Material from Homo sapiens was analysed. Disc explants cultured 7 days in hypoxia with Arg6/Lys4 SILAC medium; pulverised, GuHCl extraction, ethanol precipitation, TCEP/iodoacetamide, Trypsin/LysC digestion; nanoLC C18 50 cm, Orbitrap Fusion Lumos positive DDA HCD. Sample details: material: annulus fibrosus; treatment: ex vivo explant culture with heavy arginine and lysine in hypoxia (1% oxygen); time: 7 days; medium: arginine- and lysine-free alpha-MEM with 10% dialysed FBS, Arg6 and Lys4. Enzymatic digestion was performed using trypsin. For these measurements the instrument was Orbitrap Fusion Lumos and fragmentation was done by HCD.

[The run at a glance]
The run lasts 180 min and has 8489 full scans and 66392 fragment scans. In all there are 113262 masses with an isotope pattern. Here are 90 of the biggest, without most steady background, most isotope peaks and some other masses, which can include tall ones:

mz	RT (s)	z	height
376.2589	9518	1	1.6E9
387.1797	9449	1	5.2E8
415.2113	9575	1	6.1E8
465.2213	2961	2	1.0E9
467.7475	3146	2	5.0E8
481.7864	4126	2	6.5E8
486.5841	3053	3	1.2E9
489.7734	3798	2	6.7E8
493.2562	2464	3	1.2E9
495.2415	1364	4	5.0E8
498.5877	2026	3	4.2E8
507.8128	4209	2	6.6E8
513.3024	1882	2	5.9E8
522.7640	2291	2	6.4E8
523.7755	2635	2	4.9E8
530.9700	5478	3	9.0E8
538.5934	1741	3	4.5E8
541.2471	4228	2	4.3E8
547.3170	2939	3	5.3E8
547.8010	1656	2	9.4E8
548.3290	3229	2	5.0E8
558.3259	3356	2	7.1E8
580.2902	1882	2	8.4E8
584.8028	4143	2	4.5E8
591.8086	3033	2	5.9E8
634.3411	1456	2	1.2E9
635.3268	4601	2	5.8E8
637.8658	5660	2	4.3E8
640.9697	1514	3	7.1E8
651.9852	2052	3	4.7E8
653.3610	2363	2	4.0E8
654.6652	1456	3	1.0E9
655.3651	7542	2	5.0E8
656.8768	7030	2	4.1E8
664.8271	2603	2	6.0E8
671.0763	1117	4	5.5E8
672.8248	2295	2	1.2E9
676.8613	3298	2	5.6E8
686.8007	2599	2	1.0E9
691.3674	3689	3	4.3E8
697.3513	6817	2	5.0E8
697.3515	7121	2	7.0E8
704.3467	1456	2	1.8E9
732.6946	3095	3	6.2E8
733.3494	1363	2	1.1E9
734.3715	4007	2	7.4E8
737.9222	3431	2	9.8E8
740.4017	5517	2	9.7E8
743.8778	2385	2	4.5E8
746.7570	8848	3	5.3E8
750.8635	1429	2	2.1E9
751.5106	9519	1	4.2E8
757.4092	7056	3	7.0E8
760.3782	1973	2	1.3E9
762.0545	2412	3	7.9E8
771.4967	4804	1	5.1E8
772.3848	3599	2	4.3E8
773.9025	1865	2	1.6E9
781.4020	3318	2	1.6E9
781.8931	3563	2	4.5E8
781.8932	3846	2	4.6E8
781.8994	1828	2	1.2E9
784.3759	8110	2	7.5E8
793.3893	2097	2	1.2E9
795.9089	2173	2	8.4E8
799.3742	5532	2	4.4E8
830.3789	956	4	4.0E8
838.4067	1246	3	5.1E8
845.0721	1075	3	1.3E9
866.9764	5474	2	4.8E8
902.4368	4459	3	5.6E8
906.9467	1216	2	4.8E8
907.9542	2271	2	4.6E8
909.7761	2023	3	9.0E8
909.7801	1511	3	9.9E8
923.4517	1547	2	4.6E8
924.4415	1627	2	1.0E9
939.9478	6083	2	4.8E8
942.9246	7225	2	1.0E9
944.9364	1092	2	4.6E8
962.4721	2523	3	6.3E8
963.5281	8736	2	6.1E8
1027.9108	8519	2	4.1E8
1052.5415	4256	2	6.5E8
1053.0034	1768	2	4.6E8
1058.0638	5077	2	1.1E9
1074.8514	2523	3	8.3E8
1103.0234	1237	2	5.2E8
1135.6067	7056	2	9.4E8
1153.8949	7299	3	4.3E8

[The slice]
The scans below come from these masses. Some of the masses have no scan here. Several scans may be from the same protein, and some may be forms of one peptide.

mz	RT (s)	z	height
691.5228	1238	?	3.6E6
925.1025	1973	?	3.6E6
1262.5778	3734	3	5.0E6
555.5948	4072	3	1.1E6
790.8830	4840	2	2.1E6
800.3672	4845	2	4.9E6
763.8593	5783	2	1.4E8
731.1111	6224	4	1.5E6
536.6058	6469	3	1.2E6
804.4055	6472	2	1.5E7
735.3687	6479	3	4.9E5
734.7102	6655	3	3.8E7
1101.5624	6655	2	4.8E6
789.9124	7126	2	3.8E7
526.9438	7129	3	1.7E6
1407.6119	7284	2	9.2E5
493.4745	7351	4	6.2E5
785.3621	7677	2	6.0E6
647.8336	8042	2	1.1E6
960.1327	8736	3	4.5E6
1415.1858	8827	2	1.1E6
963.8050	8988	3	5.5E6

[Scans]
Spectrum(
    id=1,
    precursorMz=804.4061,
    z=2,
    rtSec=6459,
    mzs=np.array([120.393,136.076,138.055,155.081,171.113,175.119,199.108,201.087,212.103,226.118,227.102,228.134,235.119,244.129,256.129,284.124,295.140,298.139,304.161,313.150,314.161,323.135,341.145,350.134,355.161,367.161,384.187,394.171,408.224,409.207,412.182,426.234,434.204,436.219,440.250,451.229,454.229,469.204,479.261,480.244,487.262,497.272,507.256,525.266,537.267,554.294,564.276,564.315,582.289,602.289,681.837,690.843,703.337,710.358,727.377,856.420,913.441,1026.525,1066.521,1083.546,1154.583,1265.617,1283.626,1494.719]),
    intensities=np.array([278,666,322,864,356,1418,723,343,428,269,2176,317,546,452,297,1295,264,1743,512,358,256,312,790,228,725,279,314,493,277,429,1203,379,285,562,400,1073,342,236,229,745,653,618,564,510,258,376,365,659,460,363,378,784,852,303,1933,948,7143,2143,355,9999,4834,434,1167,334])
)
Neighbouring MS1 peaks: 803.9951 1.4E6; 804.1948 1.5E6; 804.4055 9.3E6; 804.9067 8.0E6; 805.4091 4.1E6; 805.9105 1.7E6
Fragment annotation: 136.076 (Y immonium) | 155.081 (internal GP) | 171.113 (b2) | 175.119 (y1) | 199.108 (internal PE-CO) | 201.087 (internal EA) | 212.103 (internal GGP) | 227.102 (internal PE) | 228.134 (b3) | 284.124 (internal GPE) | 298.139 (internal PEA) | 304.161 (y2) | 341.145 (internal GGPE) | 350.134 (internal GEY) | 355.161 (internal GPEA) | 426.234 (a5) | 434.204 (y3-NH3) | 436.219 (b5-H2O) | 451.229 (y3) | 454.229 (b5) | 497.272 (a6) | 507.256 (b6-H2O) | 525.266 (b6) | 554.294 (a7) | 564.276 (b7-H2O) | 564.315 (y4) | 582.289 (b7) | 681.837 (y12-H2O++) | 690.843 (y12++) | 727.377 (y5) | 856.420 (y6) | 913.441 (y7) | 1026.525 (y8) | 1066.521 (y9-NH3) | 1083.546 (y9) | 1154.583 (y10) | 1265.617 (y11-H2O) | 1283.626 (y11) | 1494.719 (y14)
Call: LGGPEAGLGEYLFER (prob. 99%)
Source protein: Ferritin light chain (FTL, P02792)

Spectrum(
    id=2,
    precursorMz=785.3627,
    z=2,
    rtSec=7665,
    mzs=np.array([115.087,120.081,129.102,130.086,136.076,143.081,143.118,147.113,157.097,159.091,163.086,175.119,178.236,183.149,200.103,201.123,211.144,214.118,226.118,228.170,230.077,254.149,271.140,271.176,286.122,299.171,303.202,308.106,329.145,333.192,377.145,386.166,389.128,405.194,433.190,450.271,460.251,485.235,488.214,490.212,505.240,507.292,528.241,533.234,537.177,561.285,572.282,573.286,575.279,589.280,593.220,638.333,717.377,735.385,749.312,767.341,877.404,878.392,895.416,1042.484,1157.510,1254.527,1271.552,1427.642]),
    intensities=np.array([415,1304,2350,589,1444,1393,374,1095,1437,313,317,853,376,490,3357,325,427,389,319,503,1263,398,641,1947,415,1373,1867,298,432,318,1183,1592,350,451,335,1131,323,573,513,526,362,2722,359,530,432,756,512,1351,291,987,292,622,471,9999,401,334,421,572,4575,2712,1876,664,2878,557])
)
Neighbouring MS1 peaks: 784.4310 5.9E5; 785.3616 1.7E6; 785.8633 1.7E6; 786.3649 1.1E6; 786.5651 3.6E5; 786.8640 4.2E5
Fragment annotation: 115.087 (a1) | 120.081 (F immonium) | 129.102 (y1-H2O) | 130.086 (y1-NH3) | 143.081 (b1) | 147.113 (y1) | 157.097 (internal GV) | 200.103 (b2) | 214.118 (internal VN) | 228.170 (y2-H2O) | 230.077 (internal ND) | 271.140 (internal GVN) | 271.176 (a3) | 286.122 (internal PMG) | 299.171 (b3) | 303.202 (y3) | 308.106 (internal FC(cam)) | 329.145 (internal VND) | 377.145 (internal NDF) | 386.166 (internal GVND) | 389.128 (internal C(cam)PM) | 433.190 (internal PMGF) | 450.271 (y4) | 490.212 (internal PMGFG) | 507.292 (y5) | 528.241 (b5) | 537.177 (internal NDFC(cam)) | 589.280 (internal PMGFGV) | 638.333 (y6) | 735.385 (y7) | 878.392 (y8-NH3) | 895.416 (y8) | 1042.484 (y9) | 1157.510 (y10) | 1254.527 (y11-NH3) | 1271.552 (y11) | 1427.642 (y13)
Call: (carb)-VGVNDFC(cam)PMGFGVK (prob. 90%)
Source protein: Biglycan (BGN, P21810)

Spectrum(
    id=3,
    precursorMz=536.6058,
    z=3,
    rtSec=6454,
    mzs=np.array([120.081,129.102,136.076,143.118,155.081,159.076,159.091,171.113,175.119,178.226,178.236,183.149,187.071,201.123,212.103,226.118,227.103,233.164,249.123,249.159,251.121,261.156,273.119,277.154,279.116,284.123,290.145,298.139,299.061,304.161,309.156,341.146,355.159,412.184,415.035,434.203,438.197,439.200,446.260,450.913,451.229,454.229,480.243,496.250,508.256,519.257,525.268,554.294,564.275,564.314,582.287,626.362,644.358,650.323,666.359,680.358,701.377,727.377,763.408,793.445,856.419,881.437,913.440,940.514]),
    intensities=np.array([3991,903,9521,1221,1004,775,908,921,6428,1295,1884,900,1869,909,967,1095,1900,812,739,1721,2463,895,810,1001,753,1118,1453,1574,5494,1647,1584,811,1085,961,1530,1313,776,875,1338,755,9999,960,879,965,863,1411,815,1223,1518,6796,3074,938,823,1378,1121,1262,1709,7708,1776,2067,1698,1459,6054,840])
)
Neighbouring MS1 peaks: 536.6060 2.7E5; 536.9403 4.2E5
The same neutral mass as scan 1, at another charge and at about the same time. The peaks in common include that scan's b7, y1, y2, y3, y4, y5, y6 and y7.
Fragment annotation: 120.081 (F immonium) | 136.076 (Y immonium) | 143.118 (a2) | 155.081 (internal GP) | 159.076 (internal GE-CO) | 171.113 (b2) | 175.119 (y1) | 187.071 (internal GE) | 212.103 (internal GGP) | 226.118 (y3++) | 227.103 (internal PE) | 249.159 (internal YL-CO) | 277.154 (internal YL) | 284.123 (internal GPE) | 298.139 (internal PEA) | 304.161 (y2) | 341.146 (internal GGPE) | 355.159 (internal GPEA) | 434.203 (y3-NH3) | 451.229 (y3) | 454.229 (b5) | 525.268 (b6) | 554.294 (a7) | 564.275 (b7-H2O) | 564.314 (y4) | 582.287 (b7) | 727.377 (y5) | 856.419 (y6) | 881.437 (b10) | 913.440 (y7)
Call: LGGPEAGLGEYLFER (prob. 99%)
Source protein: Ferritin light chain (FTL, P02792)

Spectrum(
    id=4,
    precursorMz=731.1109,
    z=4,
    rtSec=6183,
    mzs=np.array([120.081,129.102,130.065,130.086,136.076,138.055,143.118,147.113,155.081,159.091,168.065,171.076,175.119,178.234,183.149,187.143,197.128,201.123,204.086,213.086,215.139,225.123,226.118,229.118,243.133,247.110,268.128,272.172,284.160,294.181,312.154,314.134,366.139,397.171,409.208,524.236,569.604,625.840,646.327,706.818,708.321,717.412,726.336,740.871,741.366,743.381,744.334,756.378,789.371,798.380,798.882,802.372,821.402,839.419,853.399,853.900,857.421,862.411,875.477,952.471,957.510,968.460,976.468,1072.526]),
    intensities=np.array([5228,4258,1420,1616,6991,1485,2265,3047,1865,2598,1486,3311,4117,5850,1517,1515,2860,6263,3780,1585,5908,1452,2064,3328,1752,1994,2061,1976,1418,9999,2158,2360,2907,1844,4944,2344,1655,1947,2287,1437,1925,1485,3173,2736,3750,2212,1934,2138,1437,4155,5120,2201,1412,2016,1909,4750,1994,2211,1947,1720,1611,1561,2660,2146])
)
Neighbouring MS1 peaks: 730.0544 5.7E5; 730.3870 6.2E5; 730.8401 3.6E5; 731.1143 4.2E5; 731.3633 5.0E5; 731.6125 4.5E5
Fragment annotation: 120.081 (F immonium) | 129.102 (y1-H2O) | 130.086 (y1-NH3) | 147.113 (y1) | 215.139 (a2) | 225.123 (b2-H2O) | 243.133 (b2) | 294.181 (y2) | 312.154 (b3-H2O) | 314.134 (internal PDT) | 409.208 (y3) | 524.236 (y4) | 625.840 (y10++) | 726.336 (b7-H2O) | 740.871 (y12++) | 744.334 (b7) | 789.371 (y13-H2O++) | 798.380 (y13++) | 798.882 (y13++ 13C) | 839.419 (b8-H2O) | 853.399 (y14-H2O++) | 853.900 (y14-NH3++) | 857.421 (b8) | 862.411 (y14++) | 976.468 (y16++)
Call: EISPDTTLLDLQN(deam)N(deam)DISELRKDDFK (prob. 95%)
Source protein: Biglycan (BGN, P21810)

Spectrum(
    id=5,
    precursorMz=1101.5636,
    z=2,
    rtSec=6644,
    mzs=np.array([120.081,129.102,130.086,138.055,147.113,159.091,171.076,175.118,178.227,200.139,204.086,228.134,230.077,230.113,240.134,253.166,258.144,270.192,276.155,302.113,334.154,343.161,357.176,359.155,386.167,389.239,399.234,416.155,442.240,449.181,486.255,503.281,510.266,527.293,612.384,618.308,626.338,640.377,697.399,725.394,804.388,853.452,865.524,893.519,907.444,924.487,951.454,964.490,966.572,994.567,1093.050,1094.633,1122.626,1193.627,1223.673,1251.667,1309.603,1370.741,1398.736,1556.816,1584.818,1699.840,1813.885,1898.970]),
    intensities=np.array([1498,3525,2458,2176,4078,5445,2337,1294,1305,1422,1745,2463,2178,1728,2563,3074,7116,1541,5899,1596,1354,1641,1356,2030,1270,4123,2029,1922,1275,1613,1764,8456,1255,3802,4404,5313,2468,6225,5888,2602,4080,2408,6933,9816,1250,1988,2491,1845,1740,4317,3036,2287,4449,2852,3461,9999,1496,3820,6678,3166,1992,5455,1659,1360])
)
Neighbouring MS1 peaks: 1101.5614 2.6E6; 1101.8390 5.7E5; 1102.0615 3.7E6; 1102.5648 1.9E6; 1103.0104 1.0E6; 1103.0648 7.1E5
Fragment annotation: 120.081 (F immonium) | 129.102 (y1-H2O) | 130.086 (y1-NH3) | 147.113 (y1) | 159.091 (W immonium) | 200.139 (internal NL-CO) | 228.134 (internal NL) | 230.077 (internal DN) | 230.113 (internal TQ) | 253.166 (b2-NH3) | 258.144 (y2-H2O) | 270.192 (b2) | 276.155 (y2) | 302.113 (internal WD) | 334.154 (internal FW) | 343.161 (internal DNL) | 357.176 (internal NLE) | 359.155 (internal TQE) | 389.239 (y3) | 399.234 (b3) | 416.155 (internal WDN) | 449.181 (internal FWD) | 486.255 (y4-NH3) | 503.281 (y4) | 510.266 (b4-NH3) | 527.293 (b4) | 612.384 (a5) | 618.308 (y5) | 626.338 (b11++) | 640.377 (b5) | 697.399 (b6) | 804.388 (y6) | 865.524 (a8) | 893.519 (b8) | 907.444 (b15++) | 951.454 (y7) | 966.572 (a9) | 994.567 (b9) | 1093.050 (p-NH3++) | 1094.633 (a10) | 1122.626 (b10) | 1223.673 (a11) | 1251.667 (b11) | 1309.603 (y10) | 1370.741 (a12) | 1398.736 (b12) | 1556.816 (a13) | 1584.818 (b13) | 1699.840 (b14) | 1813.885 (b15)
Call: LREQLGPVTQEFWDNLEK (prob. 99%)
Source protein: Apolipoprotein A-I (APOA1, P02647)

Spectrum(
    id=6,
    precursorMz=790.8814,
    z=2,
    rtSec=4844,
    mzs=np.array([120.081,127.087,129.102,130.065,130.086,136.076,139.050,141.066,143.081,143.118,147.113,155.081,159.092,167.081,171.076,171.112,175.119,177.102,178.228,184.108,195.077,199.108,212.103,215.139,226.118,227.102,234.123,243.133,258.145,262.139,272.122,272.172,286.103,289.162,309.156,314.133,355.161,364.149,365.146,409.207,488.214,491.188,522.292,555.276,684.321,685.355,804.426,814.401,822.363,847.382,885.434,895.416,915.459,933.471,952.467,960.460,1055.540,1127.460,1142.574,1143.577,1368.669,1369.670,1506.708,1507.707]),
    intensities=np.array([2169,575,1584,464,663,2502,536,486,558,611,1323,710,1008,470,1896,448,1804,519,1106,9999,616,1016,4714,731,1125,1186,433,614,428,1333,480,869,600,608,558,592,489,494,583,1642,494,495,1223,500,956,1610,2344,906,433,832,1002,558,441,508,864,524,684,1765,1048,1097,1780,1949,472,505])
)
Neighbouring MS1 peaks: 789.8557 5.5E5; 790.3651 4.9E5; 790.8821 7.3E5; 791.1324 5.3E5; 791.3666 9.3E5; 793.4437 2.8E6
Fragment annotation: 120.081 (F immonium) | 129.102 (y1-H2O) | 130.086 (y1-NH3) | 147.113 (y1) | 215.139 (a2) | 243.133 (b2) | 804.426 (y8) | 915.459 (y9-H2O) | 933.471 (y9)
Call: LENSGFEPGAFDGLK (prob. 85%); else something else (prob. 15%)
Source protein: Biglycan (BGN, P21810)

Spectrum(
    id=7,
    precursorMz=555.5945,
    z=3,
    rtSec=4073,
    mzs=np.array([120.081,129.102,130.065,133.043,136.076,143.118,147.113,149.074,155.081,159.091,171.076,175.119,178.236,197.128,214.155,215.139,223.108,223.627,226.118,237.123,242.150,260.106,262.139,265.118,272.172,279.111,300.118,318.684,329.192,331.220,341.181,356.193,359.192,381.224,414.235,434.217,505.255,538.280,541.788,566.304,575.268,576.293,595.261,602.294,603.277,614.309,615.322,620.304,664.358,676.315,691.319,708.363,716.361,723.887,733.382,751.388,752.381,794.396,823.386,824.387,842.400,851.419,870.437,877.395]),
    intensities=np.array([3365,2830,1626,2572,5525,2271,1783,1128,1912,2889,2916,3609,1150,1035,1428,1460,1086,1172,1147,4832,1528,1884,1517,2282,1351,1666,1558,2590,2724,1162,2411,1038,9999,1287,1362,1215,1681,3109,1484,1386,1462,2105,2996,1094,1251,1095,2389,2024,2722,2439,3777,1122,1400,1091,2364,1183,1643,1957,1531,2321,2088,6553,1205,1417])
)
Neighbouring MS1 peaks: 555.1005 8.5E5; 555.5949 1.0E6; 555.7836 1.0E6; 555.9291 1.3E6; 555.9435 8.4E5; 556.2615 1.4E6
Fragment annotation: 120.081 (F immonium) | 129.102 (y1-H2O) | 133.043 (C(cam) immonium) | 147.113 (y1) | 159.091 (W immonium) | 215.139 (a2) | 262.139 (y2) | 341.181 (y3-H2O) | 359.192 (y3) | 381.224 (b3-H2O) | 575.268 (y5) | 664.358 (b5-H2O) | 676.315 (y6) | 823.386 (y7) | 824.387 (b6-H2O) | 842.400 (b6)
Call: ELRPWC(cam)FTTDPN(deam)K (prob. 99%)
Source protein: Plasminogen (PLG, P00747)

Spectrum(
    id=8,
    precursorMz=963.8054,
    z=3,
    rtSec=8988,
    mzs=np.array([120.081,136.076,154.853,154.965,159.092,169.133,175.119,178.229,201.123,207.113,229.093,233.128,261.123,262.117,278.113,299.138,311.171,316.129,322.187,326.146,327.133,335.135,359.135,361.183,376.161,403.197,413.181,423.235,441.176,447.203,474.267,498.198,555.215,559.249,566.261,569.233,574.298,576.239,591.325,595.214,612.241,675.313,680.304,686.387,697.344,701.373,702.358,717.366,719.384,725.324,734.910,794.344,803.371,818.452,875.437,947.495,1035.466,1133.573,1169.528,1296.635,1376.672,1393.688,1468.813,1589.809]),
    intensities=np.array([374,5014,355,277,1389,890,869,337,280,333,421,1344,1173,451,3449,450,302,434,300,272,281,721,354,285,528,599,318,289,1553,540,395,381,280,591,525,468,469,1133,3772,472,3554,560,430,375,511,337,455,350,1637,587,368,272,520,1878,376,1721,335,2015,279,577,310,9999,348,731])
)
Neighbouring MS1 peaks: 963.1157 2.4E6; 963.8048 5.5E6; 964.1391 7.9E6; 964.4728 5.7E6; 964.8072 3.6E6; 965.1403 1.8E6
Fragment annotation: 120.081 (F immonium) | 136.076 (Y immonium) | 159.092 (W immonium) | 175.119 (y1) | 201.123 (internal IS) | 229.093 (internal NN) | 233.128 (internal PY-CO) | 261.123 (internal PY) | 262.117 (internal FN) | 278.113 (b2) | 299.138 (internal YY-CO) | 311.171 (internal NPV) | 316.129 (internal WE) | 322.187 (y2) | 326.146 (internal NNP) | 327.133 (internal YY) | 335.135 (internal YNG) | 376.161 (internal FNN) | 413.181 (a3) | 423.235 (y3) | 441.176 (b3) | 447.203 (internal PYW) | 498.198 (internal YYNG) | 555.215 (b4) | 574.298 (y5-NH3) | 591.325 (y5) | 595.214 (b5-NH3) | 612.241 (b5) | 675.313 (internal PYWEV) | 697.344 (y11++) | 701.373 (y6-H2O) | 702.358 (y6-NH3) | 719.384 (y6) | 725.324 (b6) | 794.344 (b7-H2O) | 803.371 (internal PYWEVQ) | 818.452 (y7) | 947.495 (y8) | 1133.573 (y9) | 1169.528 (b10-NH3) | 1296.635 (y10) | 1376.672 (y11-NH3) | 1393.688 (y11) | 1589.809 (y13)
Call: (carb)-AYYNGISLFNNPVPYWEVQPATFR (prob. 90%)
Source protein: Biglycan (BGN, P21810)

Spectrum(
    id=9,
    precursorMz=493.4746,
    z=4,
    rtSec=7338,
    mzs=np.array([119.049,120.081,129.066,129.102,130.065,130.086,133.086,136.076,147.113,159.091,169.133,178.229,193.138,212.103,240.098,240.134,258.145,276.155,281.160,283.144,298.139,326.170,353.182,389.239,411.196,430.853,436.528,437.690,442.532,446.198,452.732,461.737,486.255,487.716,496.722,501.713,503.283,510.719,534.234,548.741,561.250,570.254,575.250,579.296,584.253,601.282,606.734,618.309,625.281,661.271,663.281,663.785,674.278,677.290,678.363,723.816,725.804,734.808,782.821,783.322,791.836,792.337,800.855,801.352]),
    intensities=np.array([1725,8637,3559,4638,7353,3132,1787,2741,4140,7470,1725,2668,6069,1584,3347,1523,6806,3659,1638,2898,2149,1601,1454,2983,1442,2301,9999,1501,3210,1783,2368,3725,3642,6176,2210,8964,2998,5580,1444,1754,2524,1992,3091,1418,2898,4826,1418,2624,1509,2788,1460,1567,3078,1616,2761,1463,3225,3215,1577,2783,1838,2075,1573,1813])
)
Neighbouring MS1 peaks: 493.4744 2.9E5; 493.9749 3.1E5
Relative to scan 5, this peptide measures about 231.24 Da lighter. Shared peaks include scan 5's y1, y2, y3, y4 and y5.
Fragment annotation: 120.081 (F immonium) | 129.102 (y1-H2O) | 130.086 (y1-NH3) | 147.113 (y1) | 159.091 (W immonium) | 240.098 (b2-H2O) | 258.145 (y2-H2O) | 276.155 (y2) | 353.182 (b3-H2O) | 389.239 (y3) | 486.255 (y4-NH3) | 503.283 (y4) | 601.282 (y5-NH3) | 618.309 (y5) | 674.278 (y10++) | 723.816 (y11++) | 792.337 (y13-NH3++) | 800.855 (y13++) | 801.352 (y13++ 13C)
Call: EQLGPVTQEFWDNLEK + a calcium ion in place of two protons (+37.947 Da) (site open) (prob. 90%)
Source protein: Apolipoprotein A-I (APOA1, P02647)

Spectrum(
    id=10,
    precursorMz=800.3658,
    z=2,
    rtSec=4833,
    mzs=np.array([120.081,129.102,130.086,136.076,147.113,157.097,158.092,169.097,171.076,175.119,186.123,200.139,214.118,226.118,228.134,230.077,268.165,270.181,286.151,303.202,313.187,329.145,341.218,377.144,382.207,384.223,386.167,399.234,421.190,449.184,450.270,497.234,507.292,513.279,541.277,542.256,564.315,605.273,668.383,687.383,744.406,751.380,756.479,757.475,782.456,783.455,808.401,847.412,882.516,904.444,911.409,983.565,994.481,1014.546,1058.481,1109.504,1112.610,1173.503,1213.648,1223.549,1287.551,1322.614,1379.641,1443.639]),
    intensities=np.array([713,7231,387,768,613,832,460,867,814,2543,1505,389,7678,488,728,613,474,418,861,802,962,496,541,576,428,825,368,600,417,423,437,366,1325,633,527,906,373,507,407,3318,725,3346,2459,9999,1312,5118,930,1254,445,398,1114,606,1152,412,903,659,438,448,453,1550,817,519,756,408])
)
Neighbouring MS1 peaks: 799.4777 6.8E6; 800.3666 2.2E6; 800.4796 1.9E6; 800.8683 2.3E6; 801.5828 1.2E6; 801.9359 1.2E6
Relative to scan 2, the neutral mass is about 30.01 Da heavier. The peaks in common include scan 2's y1, y3, y4 and y5.
Fragment annotation: 120.081 (F immonium) | 129.102 (a1) | 130.086 (y1-NH3) | 147.113 (y1) | 157.097 (b1) | 186.123 (a2) | 214.118 (b2) | 303.202 (y3) | 313.187 (b3) | 329.145 (internal VND) | 377.144 (internal NDF) | 386.167 (internal GVND) | 449.184 (internal PM(ox)GF) | 450.270 (y4) | 507.292 (y5) | 542.256 (b5) | 605.273 (internal PM(ox)GFGV) | 687.383 (y7-CH4SO) | 751.380 (y7) | 847.412 (y8-CH4SO) | 911.409 (y8) | 994.481 (y9-CH4SO) | 1058.481 (y9) | 1109.504 (y10-CH4SO) | 1173.503 (y10) | 1223.549 (y11-CH4SO) | 1287.551 (y11) | 1322.614 (y12-CH4SO) | 1379.641 (y13-CH4SO) | 1443.639 (y13)
Call: (cam)-VGVNDFC(cam)PM(ox)GFGVK (prob. 60%); else (cam)-VGVNDFC(cam)P(ox)MGFGVK (prob. 25%); else something else (prob. 15%)
Source protein: Biglycan (BGN, P21810)

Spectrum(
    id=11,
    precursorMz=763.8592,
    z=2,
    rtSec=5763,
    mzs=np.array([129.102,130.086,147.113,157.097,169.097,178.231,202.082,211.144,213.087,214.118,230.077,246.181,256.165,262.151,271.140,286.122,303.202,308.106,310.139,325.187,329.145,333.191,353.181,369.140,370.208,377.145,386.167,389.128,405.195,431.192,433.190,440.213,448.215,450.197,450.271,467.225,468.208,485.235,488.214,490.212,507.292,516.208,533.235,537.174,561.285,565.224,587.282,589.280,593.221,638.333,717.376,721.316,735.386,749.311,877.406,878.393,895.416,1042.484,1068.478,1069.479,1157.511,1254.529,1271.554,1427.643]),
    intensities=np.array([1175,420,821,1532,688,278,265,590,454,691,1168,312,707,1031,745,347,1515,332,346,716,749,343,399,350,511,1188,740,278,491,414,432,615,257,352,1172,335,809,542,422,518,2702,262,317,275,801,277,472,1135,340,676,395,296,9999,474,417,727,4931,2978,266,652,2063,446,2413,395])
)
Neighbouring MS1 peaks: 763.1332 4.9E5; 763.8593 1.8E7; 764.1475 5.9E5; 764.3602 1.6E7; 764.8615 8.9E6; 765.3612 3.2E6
Compared with scan 2, the neutral mass is about 43.01 Da lighter. Shared peaks include that scan's y5, y6, y7, y8, y9, y10, y11 and y13. Shifted by that mass: that scan's b2 to 157.097, b3 to 256.165, b5 to 485.235.
Fragment annotation: 129.102 (a2) | 130.086 (y1-NH3) | 147.113 (y1) | 157.097 (b2) | 202.082 (internal ND-CO) | 214.118 (internal VN) | 230.077 (internal ND) | 246.181 (y2) | 256.165 (b3) | 271.140 (internal GVN) | 286.122 (internal PMG) | 303.202 (y3) | 308.106 (internal FC(cam)) | 329.145 (internal VND) | 353.181 (b4-NH3) | 370.208 (b4) | 377.145 (internal NDF) | 386.167 (internal GVND) | 389.128 (internal C(cam)PM) | 433.190 (internal PMGF) | 448.215 (y8++) | 450.271 (y4) | 467.225 (b5-H2O) | 468.208 (b5-NH3) | 485.235 (b5) | 490.212 (internal PMGFG) | 507.292 (y5) | 537.174 (internal NDFC(cam)) | 589.280 (internal PMGFGV) | 638.333 (y6) | 735.386 (y7) | 878.393 (y8-NH3) | 895.416 (y8) | 1042.484 (y9) | 1157.511 (y10) | 1254.529 (y11-NH3) | 1271.554 (y11) | 1427.643 (y13)
Call: VGVNDFC(cam)PMGFGVK (prob. 99%)
Source protein: Biglycan (BGN, P21810)

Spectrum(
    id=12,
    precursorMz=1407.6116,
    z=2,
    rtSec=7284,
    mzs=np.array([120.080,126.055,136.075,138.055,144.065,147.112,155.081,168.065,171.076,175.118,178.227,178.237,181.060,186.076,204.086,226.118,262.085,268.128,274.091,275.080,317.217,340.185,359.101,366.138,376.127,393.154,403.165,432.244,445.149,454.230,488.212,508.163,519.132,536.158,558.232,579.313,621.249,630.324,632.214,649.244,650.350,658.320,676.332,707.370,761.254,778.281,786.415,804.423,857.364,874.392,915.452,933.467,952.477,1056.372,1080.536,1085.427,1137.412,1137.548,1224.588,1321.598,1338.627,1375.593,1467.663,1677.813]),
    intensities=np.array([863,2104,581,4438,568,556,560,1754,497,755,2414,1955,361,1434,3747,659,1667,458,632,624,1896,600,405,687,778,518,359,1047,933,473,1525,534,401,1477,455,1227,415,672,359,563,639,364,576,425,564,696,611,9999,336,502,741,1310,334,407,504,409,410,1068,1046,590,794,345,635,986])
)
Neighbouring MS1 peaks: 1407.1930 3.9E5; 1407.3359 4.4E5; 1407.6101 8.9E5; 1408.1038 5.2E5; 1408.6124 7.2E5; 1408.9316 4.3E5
Compared with scan 6, this peptide measures about 1233.46 Da heavier. The peaks in common include that scan's y1, y8 and y9.
Fragment annotation: 120.080 (F immonium) | 147.112 (y1) | 155.081 (internal PG) | 226.118 (internal PGA) | 262.085 (b2) | 275.080 (internal NC(cam)) | 317.217 (y3) | 340.185 (internal PLE) | 359.101 (b3-NH3) | 376.127 (b3) | 403.165 (internal C(cam)IE) | 432.244 (y4) | 454.230 (internal NPLE) | 488.212 (internal PGAFD) | 508.163 (a4) | 519.132 (b4-NH3) | 536.158 (b4) | 579.313 (y5) | 621.249 (a5) | 632.214 (b5-NH3) | 649.244 (b5) | 650.350 (y6) | 707.370 (y7) | 761.254 (b6-NH3) | 778.281 (b6) | 786.415 (y8-H2O) | 804.423 (y8) | 915.452 (y9-H2O) | 933.467 (y9) | 1080.536 (y10) | 1137.412 (b10) | 1137.548 (y11) | 1224.588 (y12) | 1321.598 (y13-NH3) | 1338.627 (y13) | 1467.663 (y14) | 1677.813 (y16)
Call: NM(ox)NC(cam)IEMGGNPLENSGFEPGAFDGLK (prob. 99%)
Source protein: Biglycan (BGN, P21810)

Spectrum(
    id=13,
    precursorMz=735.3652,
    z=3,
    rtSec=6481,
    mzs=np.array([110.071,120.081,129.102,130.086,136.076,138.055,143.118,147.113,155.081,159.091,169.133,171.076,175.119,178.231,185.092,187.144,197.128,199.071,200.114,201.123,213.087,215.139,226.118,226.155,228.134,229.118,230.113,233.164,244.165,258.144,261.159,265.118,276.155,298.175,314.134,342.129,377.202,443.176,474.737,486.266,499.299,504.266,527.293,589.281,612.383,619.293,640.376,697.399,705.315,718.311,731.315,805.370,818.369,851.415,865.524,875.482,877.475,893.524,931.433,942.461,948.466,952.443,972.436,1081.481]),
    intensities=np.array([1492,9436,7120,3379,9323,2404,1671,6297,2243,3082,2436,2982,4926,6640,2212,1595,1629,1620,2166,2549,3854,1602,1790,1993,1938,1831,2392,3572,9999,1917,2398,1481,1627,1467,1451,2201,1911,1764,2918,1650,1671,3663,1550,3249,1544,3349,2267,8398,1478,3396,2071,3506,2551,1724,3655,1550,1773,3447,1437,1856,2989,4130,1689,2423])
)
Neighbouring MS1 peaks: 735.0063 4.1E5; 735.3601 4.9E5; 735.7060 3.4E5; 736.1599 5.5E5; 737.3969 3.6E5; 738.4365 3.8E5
Compared with scan 5, this peptide measures about 1.96 Da heavier. Shared peaks include that scan's b4, b5, b6, b8, y1 and y2.
Fragment annotation: 120.081 (F immonium) | 129.102 (y1-H2O) | 130.086 (y1-NH3) | 147.113 (y1) | 159.091 (W immonium) | 258.144 (y2-H2O) | 276.155 (y2) | 298.175 (internal PVT) | 499.299 (a4) | 504.266 (y4) | 527.293 (b4) | 612.383 (a5) | 619.293 (y5) | 640.376 (b5) | 697.399 (b6) | 805.370 (y6) | 865.524 (a8) | 893.524 (b8) | 952.443 (y7) | 1081.481 (y8)
Call: LREQLGPVTQ(deam)EFWDN(deam)LEK (prob. 95%)
Source protein: Apolipoprotein A-I (APOA1, P02647)

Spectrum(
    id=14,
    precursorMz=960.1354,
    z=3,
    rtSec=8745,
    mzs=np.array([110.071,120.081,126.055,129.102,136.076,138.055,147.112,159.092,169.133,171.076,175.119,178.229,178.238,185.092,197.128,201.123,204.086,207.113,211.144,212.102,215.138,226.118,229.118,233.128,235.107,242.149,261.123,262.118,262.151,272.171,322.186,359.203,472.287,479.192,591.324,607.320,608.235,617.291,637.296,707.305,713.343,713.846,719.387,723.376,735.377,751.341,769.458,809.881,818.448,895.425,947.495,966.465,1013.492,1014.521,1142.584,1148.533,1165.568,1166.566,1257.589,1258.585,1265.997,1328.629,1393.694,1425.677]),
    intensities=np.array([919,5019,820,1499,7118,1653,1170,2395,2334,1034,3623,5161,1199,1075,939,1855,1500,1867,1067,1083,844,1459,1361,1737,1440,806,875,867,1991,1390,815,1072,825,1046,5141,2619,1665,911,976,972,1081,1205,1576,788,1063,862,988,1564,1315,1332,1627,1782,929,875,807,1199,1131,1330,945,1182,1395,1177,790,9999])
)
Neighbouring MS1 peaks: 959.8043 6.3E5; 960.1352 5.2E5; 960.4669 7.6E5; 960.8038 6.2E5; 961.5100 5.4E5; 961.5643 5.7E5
Fragment annotation: 120.081 (F immonium) | 136.076 (Y immonium) | 159.092 (W immonium) | 169.133 (internal PV-CO) | 175.119 (y1) | 197.128 (internal PV) | 201.123 (internal IS) | 207.113 (a2) | 212.102 (internal NP) | 226.118 (internal QP) | 229.118 (internal EV) | 233.128 (internal PY-CO) | 235.107 (b2) | 261.123 (internal PY) | 262.118 (internal FN) | 322.186 (y2) | 479.192 (internal PYW(diox)) | 591.324 (y5) | 608.235 (internal PYW(diox)E) | 707.305 (internal PYW(diox)EV) | 713.343 (y11++) | 713.846 (y11++ 13C) | 719.387 (y6) | 751.341 (b7-H2O) | 818.448 (y7) | 947.495 (y8) | 1148.533 (y9-NH3) | 1165.568 (y9) | 1166.566 (y9 13C) | 1257.589 (b11) | 1258.585 (b11 13C) | 1328.629 (y10) | 1425.677 (y11)
Call: AYYNGISLFNNPVPYW(diox)EVQPATFR (prob. 40%); else something else (prob. 60%)
Source protein: Biglycan (BGN, P21810), if the peptide is right

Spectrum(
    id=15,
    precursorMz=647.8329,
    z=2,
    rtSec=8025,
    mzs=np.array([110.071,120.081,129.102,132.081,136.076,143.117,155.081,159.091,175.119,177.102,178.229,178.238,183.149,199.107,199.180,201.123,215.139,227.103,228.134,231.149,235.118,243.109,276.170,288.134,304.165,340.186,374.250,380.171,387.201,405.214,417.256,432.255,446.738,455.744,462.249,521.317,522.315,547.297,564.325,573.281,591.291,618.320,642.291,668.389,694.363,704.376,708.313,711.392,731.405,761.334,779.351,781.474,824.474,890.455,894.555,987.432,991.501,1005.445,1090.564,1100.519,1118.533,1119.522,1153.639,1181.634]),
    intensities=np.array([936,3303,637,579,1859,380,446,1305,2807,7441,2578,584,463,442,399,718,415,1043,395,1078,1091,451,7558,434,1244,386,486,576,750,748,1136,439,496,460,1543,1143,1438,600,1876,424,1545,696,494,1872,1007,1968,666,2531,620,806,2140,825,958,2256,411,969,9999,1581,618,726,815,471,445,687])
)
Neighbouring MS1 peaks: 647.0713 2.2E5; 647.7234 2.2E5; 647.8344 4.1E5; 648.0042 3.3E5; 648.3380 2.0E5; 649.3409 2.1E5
Fragment annotation: 120.081 (F immonium) | 159.091 (W immonium) | 175.119 (y1) | 177.102 (a1) | 201.123 (internal VT) | 276.170 (a2) | 288.134 (internal TW) | 304.165 (b2) | 387.201 (b3-H2O) | 405.214 (b3) | 462.249 (y4) | 573.281 (b4-H2O) | 591.291 (b4) | 704.376 (b5) | 991.501 (y8) | 1090.564 (y9)
Call: (cam)-FVTWIEGVMR (prob. 85%); else something else (prob. 15%)
Source protein: Plasminogen (PLG, P00747)

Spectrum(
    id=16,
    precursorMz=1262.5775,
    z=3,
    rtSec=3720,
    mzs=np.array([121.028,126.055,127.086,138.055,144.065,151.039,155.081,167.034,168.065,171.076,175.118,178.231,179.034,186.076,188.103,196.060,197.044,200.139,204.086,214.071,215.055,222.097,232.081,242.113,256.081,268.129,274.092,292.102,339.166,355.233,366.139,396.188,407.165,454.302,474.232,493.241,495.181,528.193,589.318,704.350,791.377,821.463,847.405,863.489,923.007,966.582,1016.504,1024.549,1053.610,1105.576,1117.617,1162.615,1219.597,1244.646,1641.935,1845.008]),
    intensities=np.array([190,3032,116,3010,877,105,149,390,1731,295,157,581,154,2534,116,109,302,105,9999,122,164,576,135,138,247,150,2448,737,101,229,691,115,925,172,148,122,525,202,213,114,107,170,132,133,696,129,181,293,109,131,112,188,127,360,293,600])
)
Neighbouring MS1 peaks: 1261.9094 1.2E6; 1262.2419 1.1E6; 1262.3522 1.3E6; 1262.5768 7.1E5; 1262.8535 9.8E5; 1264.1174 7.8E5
Fragment annotation: 138.055 (oxonium HexNAc fragment) | 144.065 (oxonium HexNAc fragment) | 168.065 (oxonium HexNAc-2H2O) | 186.076 (oxonium HexNAc-H2O) | 204.086 (oxonium HexNAc) | 355.233 (b3) | 366.139 (oxonium HexHexNAc) | 454.302 (b4) | 528.193 (oxonium Hex2HexNAc) | 821.463 (Y0++) | 923.007 (Y1++) | 966.582 (b8) | 1024.549 (Y2++) | 1053.610 (b9) | 1105.576 (Y3++) | 1641.935 (Y0) | 1845.008 (Y1)
Call: LLQVVYLHSNNITK plus an N-glycan near 2143 Da; its composition is open, taking the precursor as the M+1 isotope peak (prob. 90%)
Source protein: Biglycan (BGN, P21810)

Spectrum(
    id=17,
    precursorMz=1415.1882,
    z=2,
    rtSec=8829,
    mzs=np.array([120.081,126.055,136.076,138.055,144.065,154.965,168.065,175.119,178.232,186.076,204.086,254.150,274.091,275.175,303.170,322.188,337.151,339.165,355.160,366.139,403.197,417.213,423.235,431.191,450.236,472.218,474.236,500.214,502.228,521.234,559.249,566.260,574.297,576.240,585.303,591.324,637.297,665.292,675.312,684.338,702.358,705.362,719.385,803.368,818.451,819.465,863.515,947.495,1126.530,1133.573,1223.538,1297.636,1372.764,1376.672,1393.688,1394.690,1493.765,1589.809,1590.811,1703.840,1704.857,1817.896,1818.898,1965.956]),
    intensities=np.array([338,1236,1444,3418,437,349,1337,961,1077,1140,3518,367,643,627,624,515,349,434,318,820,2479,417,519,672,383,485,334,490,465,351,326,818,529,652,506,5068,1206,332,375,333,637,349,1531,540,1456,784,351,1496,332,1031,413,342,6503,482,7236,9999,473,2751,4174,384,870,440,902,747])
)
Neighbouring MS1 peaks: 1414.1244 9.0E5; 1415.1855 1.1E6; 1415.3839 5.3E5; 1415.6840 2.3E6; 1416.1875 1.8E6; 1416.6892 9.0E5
Against scan 8, the neutral mass is about 60.03 Da lighter. Shared peaks include that scan's y3, y5, y6, y7, y8, y9, y11 and y13. Shifted by that mass: scan 8's b6 to 665.292.
Fragment annotation: 120.081 (F immonium) | 136.076 (Y immonium) | 175.119 (y1) | 322.188 (y2) | 355.160 (internal N(-nh3)GIS) | 417.213 (internal PATF) | 423.235 (y3) | 431.191 (internal YN(-nh3)GI) | 574.297 (y5-NH3) | 591.324 (y5) | 637.297 (a6) | 665.292 (b6) | 675.312 (internal PYWEV) | 702.358 (y6-NH3) | 719.385 (y6) | 803.368 (internal PYWEVQ) | 818.451 (y7) | 947.495 (y8) | 1126.530 (b10) | 1133.573 (y9) | 1223.538 (b11-NH3) | 1376.672 (y11-NH3) | 1393.688 (y11) | 1394.690 (y11 13C) | 1589.809 (y13) | 1590.811 (y13 13C) | 1703.840 (y14) | 1817.896 (y15) | 1818.898 (y15 13C)
Call: AYYN(-nh3)GISLFNNPVPYWEVQPATFR (prob. 65%); else something else (prob. 35%)
Source protein: Biglycan (BGN, P21810), if the peptide is right

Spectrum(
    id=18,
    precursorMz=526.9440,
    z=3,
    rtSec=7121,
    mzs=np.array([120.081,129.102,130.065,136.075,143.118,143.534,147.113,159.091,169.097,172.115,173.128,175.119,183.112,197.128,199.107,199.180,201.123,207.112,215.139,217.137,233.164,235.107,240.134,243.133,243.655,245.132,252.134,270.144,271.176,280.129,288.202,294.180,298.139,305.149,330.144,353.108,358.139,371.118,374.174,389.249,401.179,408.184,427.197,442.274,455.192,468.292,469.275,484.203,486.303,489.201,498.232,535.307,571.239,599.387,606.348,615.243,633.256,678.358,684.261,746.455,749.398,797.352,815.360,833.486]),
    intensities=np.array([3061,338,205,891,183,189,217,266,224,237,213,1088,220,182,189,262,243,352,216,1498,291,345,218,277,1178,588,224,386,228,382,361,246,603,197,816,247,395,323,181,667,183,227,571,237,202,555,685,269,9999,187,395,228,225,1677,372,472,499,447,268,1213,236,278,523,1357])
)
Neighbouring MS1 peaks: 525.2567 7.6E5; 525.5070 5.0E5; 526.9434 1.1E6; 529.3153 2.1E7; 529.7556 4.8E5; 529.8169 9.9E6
Fragment annotation: 120.081 (F immonium) | 173.128 (internal SL-CO) | 175.119 (y1) | 183.112 (internal SL-H2O) | 197.128 (internal TL-H2O) | 199.107 (internal PT) | 201.123 (internal SL) | 207.112 (internal SF-CO) | 215.139 (internal TL) | 217.137 (a2) | 235.107 (internal SF) | 243.133 (internal IE) | 243.655 (y4++) | 245.132 (b2) | 271.176 (y2-NH3) | 288.202 (y2) | 374.174 (b3) | 389.249 (y3) | 468.292 (y4-H2O) | 469.275 (y4-NH3) | 486.303 (y4) | 489.201 (b4) | 599.387 (y5) | 615.243 (b6-H2O) | 633.256 (b6) | 746.455 (y6) | 815.360 (b8-H2O) | 833.486 (y7)
Call: MIEN(deam)GSLSFLPTLR (prob. 98%)
Source protein: Biglycan (BGN, P21810)

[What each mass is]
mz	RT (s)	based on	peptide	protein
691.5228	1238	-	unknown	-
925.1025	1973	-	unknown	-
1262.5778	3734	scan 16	LLQVVYLHSNNITK with an N-glycan of about 2143 Da, composition not settled, taking the precursor as the M+1 isotope peak	BGN
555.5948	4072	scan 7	ELRPWC(cam)FTTDPN(deam)K	PLG
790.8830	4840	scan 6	LENSGFEPGAFDGLK	BGN
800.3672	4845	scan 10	(cam)-VGVNDFC(cam)PM(ox)GFGVK (site uncertain)	BGN
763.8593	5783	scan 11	VGVNDFC(cam)PMGFGVK	BGN
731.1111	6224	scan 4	EISPDTTLLDLQN(deam)N(deam)DISELRKDDFK	BGN
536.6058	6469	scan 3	LGGPEAGLGEYLFER	FTL
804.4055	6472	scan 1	LGGPEAGLGEYLFER	FTL
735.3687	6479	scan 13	LREQLGPVTQ(deam)EFWDN(deam)LEK	APOA1
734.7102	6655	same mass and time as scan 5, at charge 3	LREQLGPVTQEFWDNLEK	APOA1
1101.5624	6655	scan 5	LREQLGPVTQEFWDNLEK	APOA1
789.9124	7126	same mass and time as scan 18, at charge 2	MIEN(deam)GSLSFLPTLR	BGN
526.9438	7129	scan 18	MIEN(deam)GSLSFLPTLR	BGN
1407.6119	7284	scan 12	NM(ox)NC(cam)IEMGGNPLENSGFEPGAFDGLK	BGN
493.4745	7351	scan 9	EQLGPVTQEFWDNLEK with a calcium ion in place of two protons (+37.947 Da); the site is not settled	APOA1
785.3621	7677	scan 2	(carb)-VGVNDFC(cam)PMGFGVK	BGN
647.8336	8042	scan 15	(cam)-FVTWIEGVMR	PLG
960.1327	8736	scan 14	AYYNGISLFNNPVPYW(diox)EVQPATFR (only a guess)	BGN, if the peptide is right
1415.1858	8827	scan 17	AYYN(-nh3)GISLFNNPVPYWEVQPATFR (uncertain)	BGN, if the peptide is right
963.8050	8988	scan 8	(carb)-AYYNGISLFNNPVPYWEVQPATFR	BGN

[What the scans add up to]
- Scans 2, 4, 6, 8, 10, 11, 12, 16 and 18: 7 peptides of Biglycan (BGN, P21810). These scans cover residues 87-111, 184-209, 267-280, 301-328 and 330-353 of its 368 residues. Scans 14 and 17 may belong here too.
- Scans 5, 9 and 13: 2 peptides of Apolipoprotein A-I (APOA1, P02647). These scans cover residues 84-101 of its 267 residues.
- Scans 7 and 15: 2 peptides of Plasminogen (PLG, P00747). These scans cover residues 240-252 and 799-808 of its 810 residues.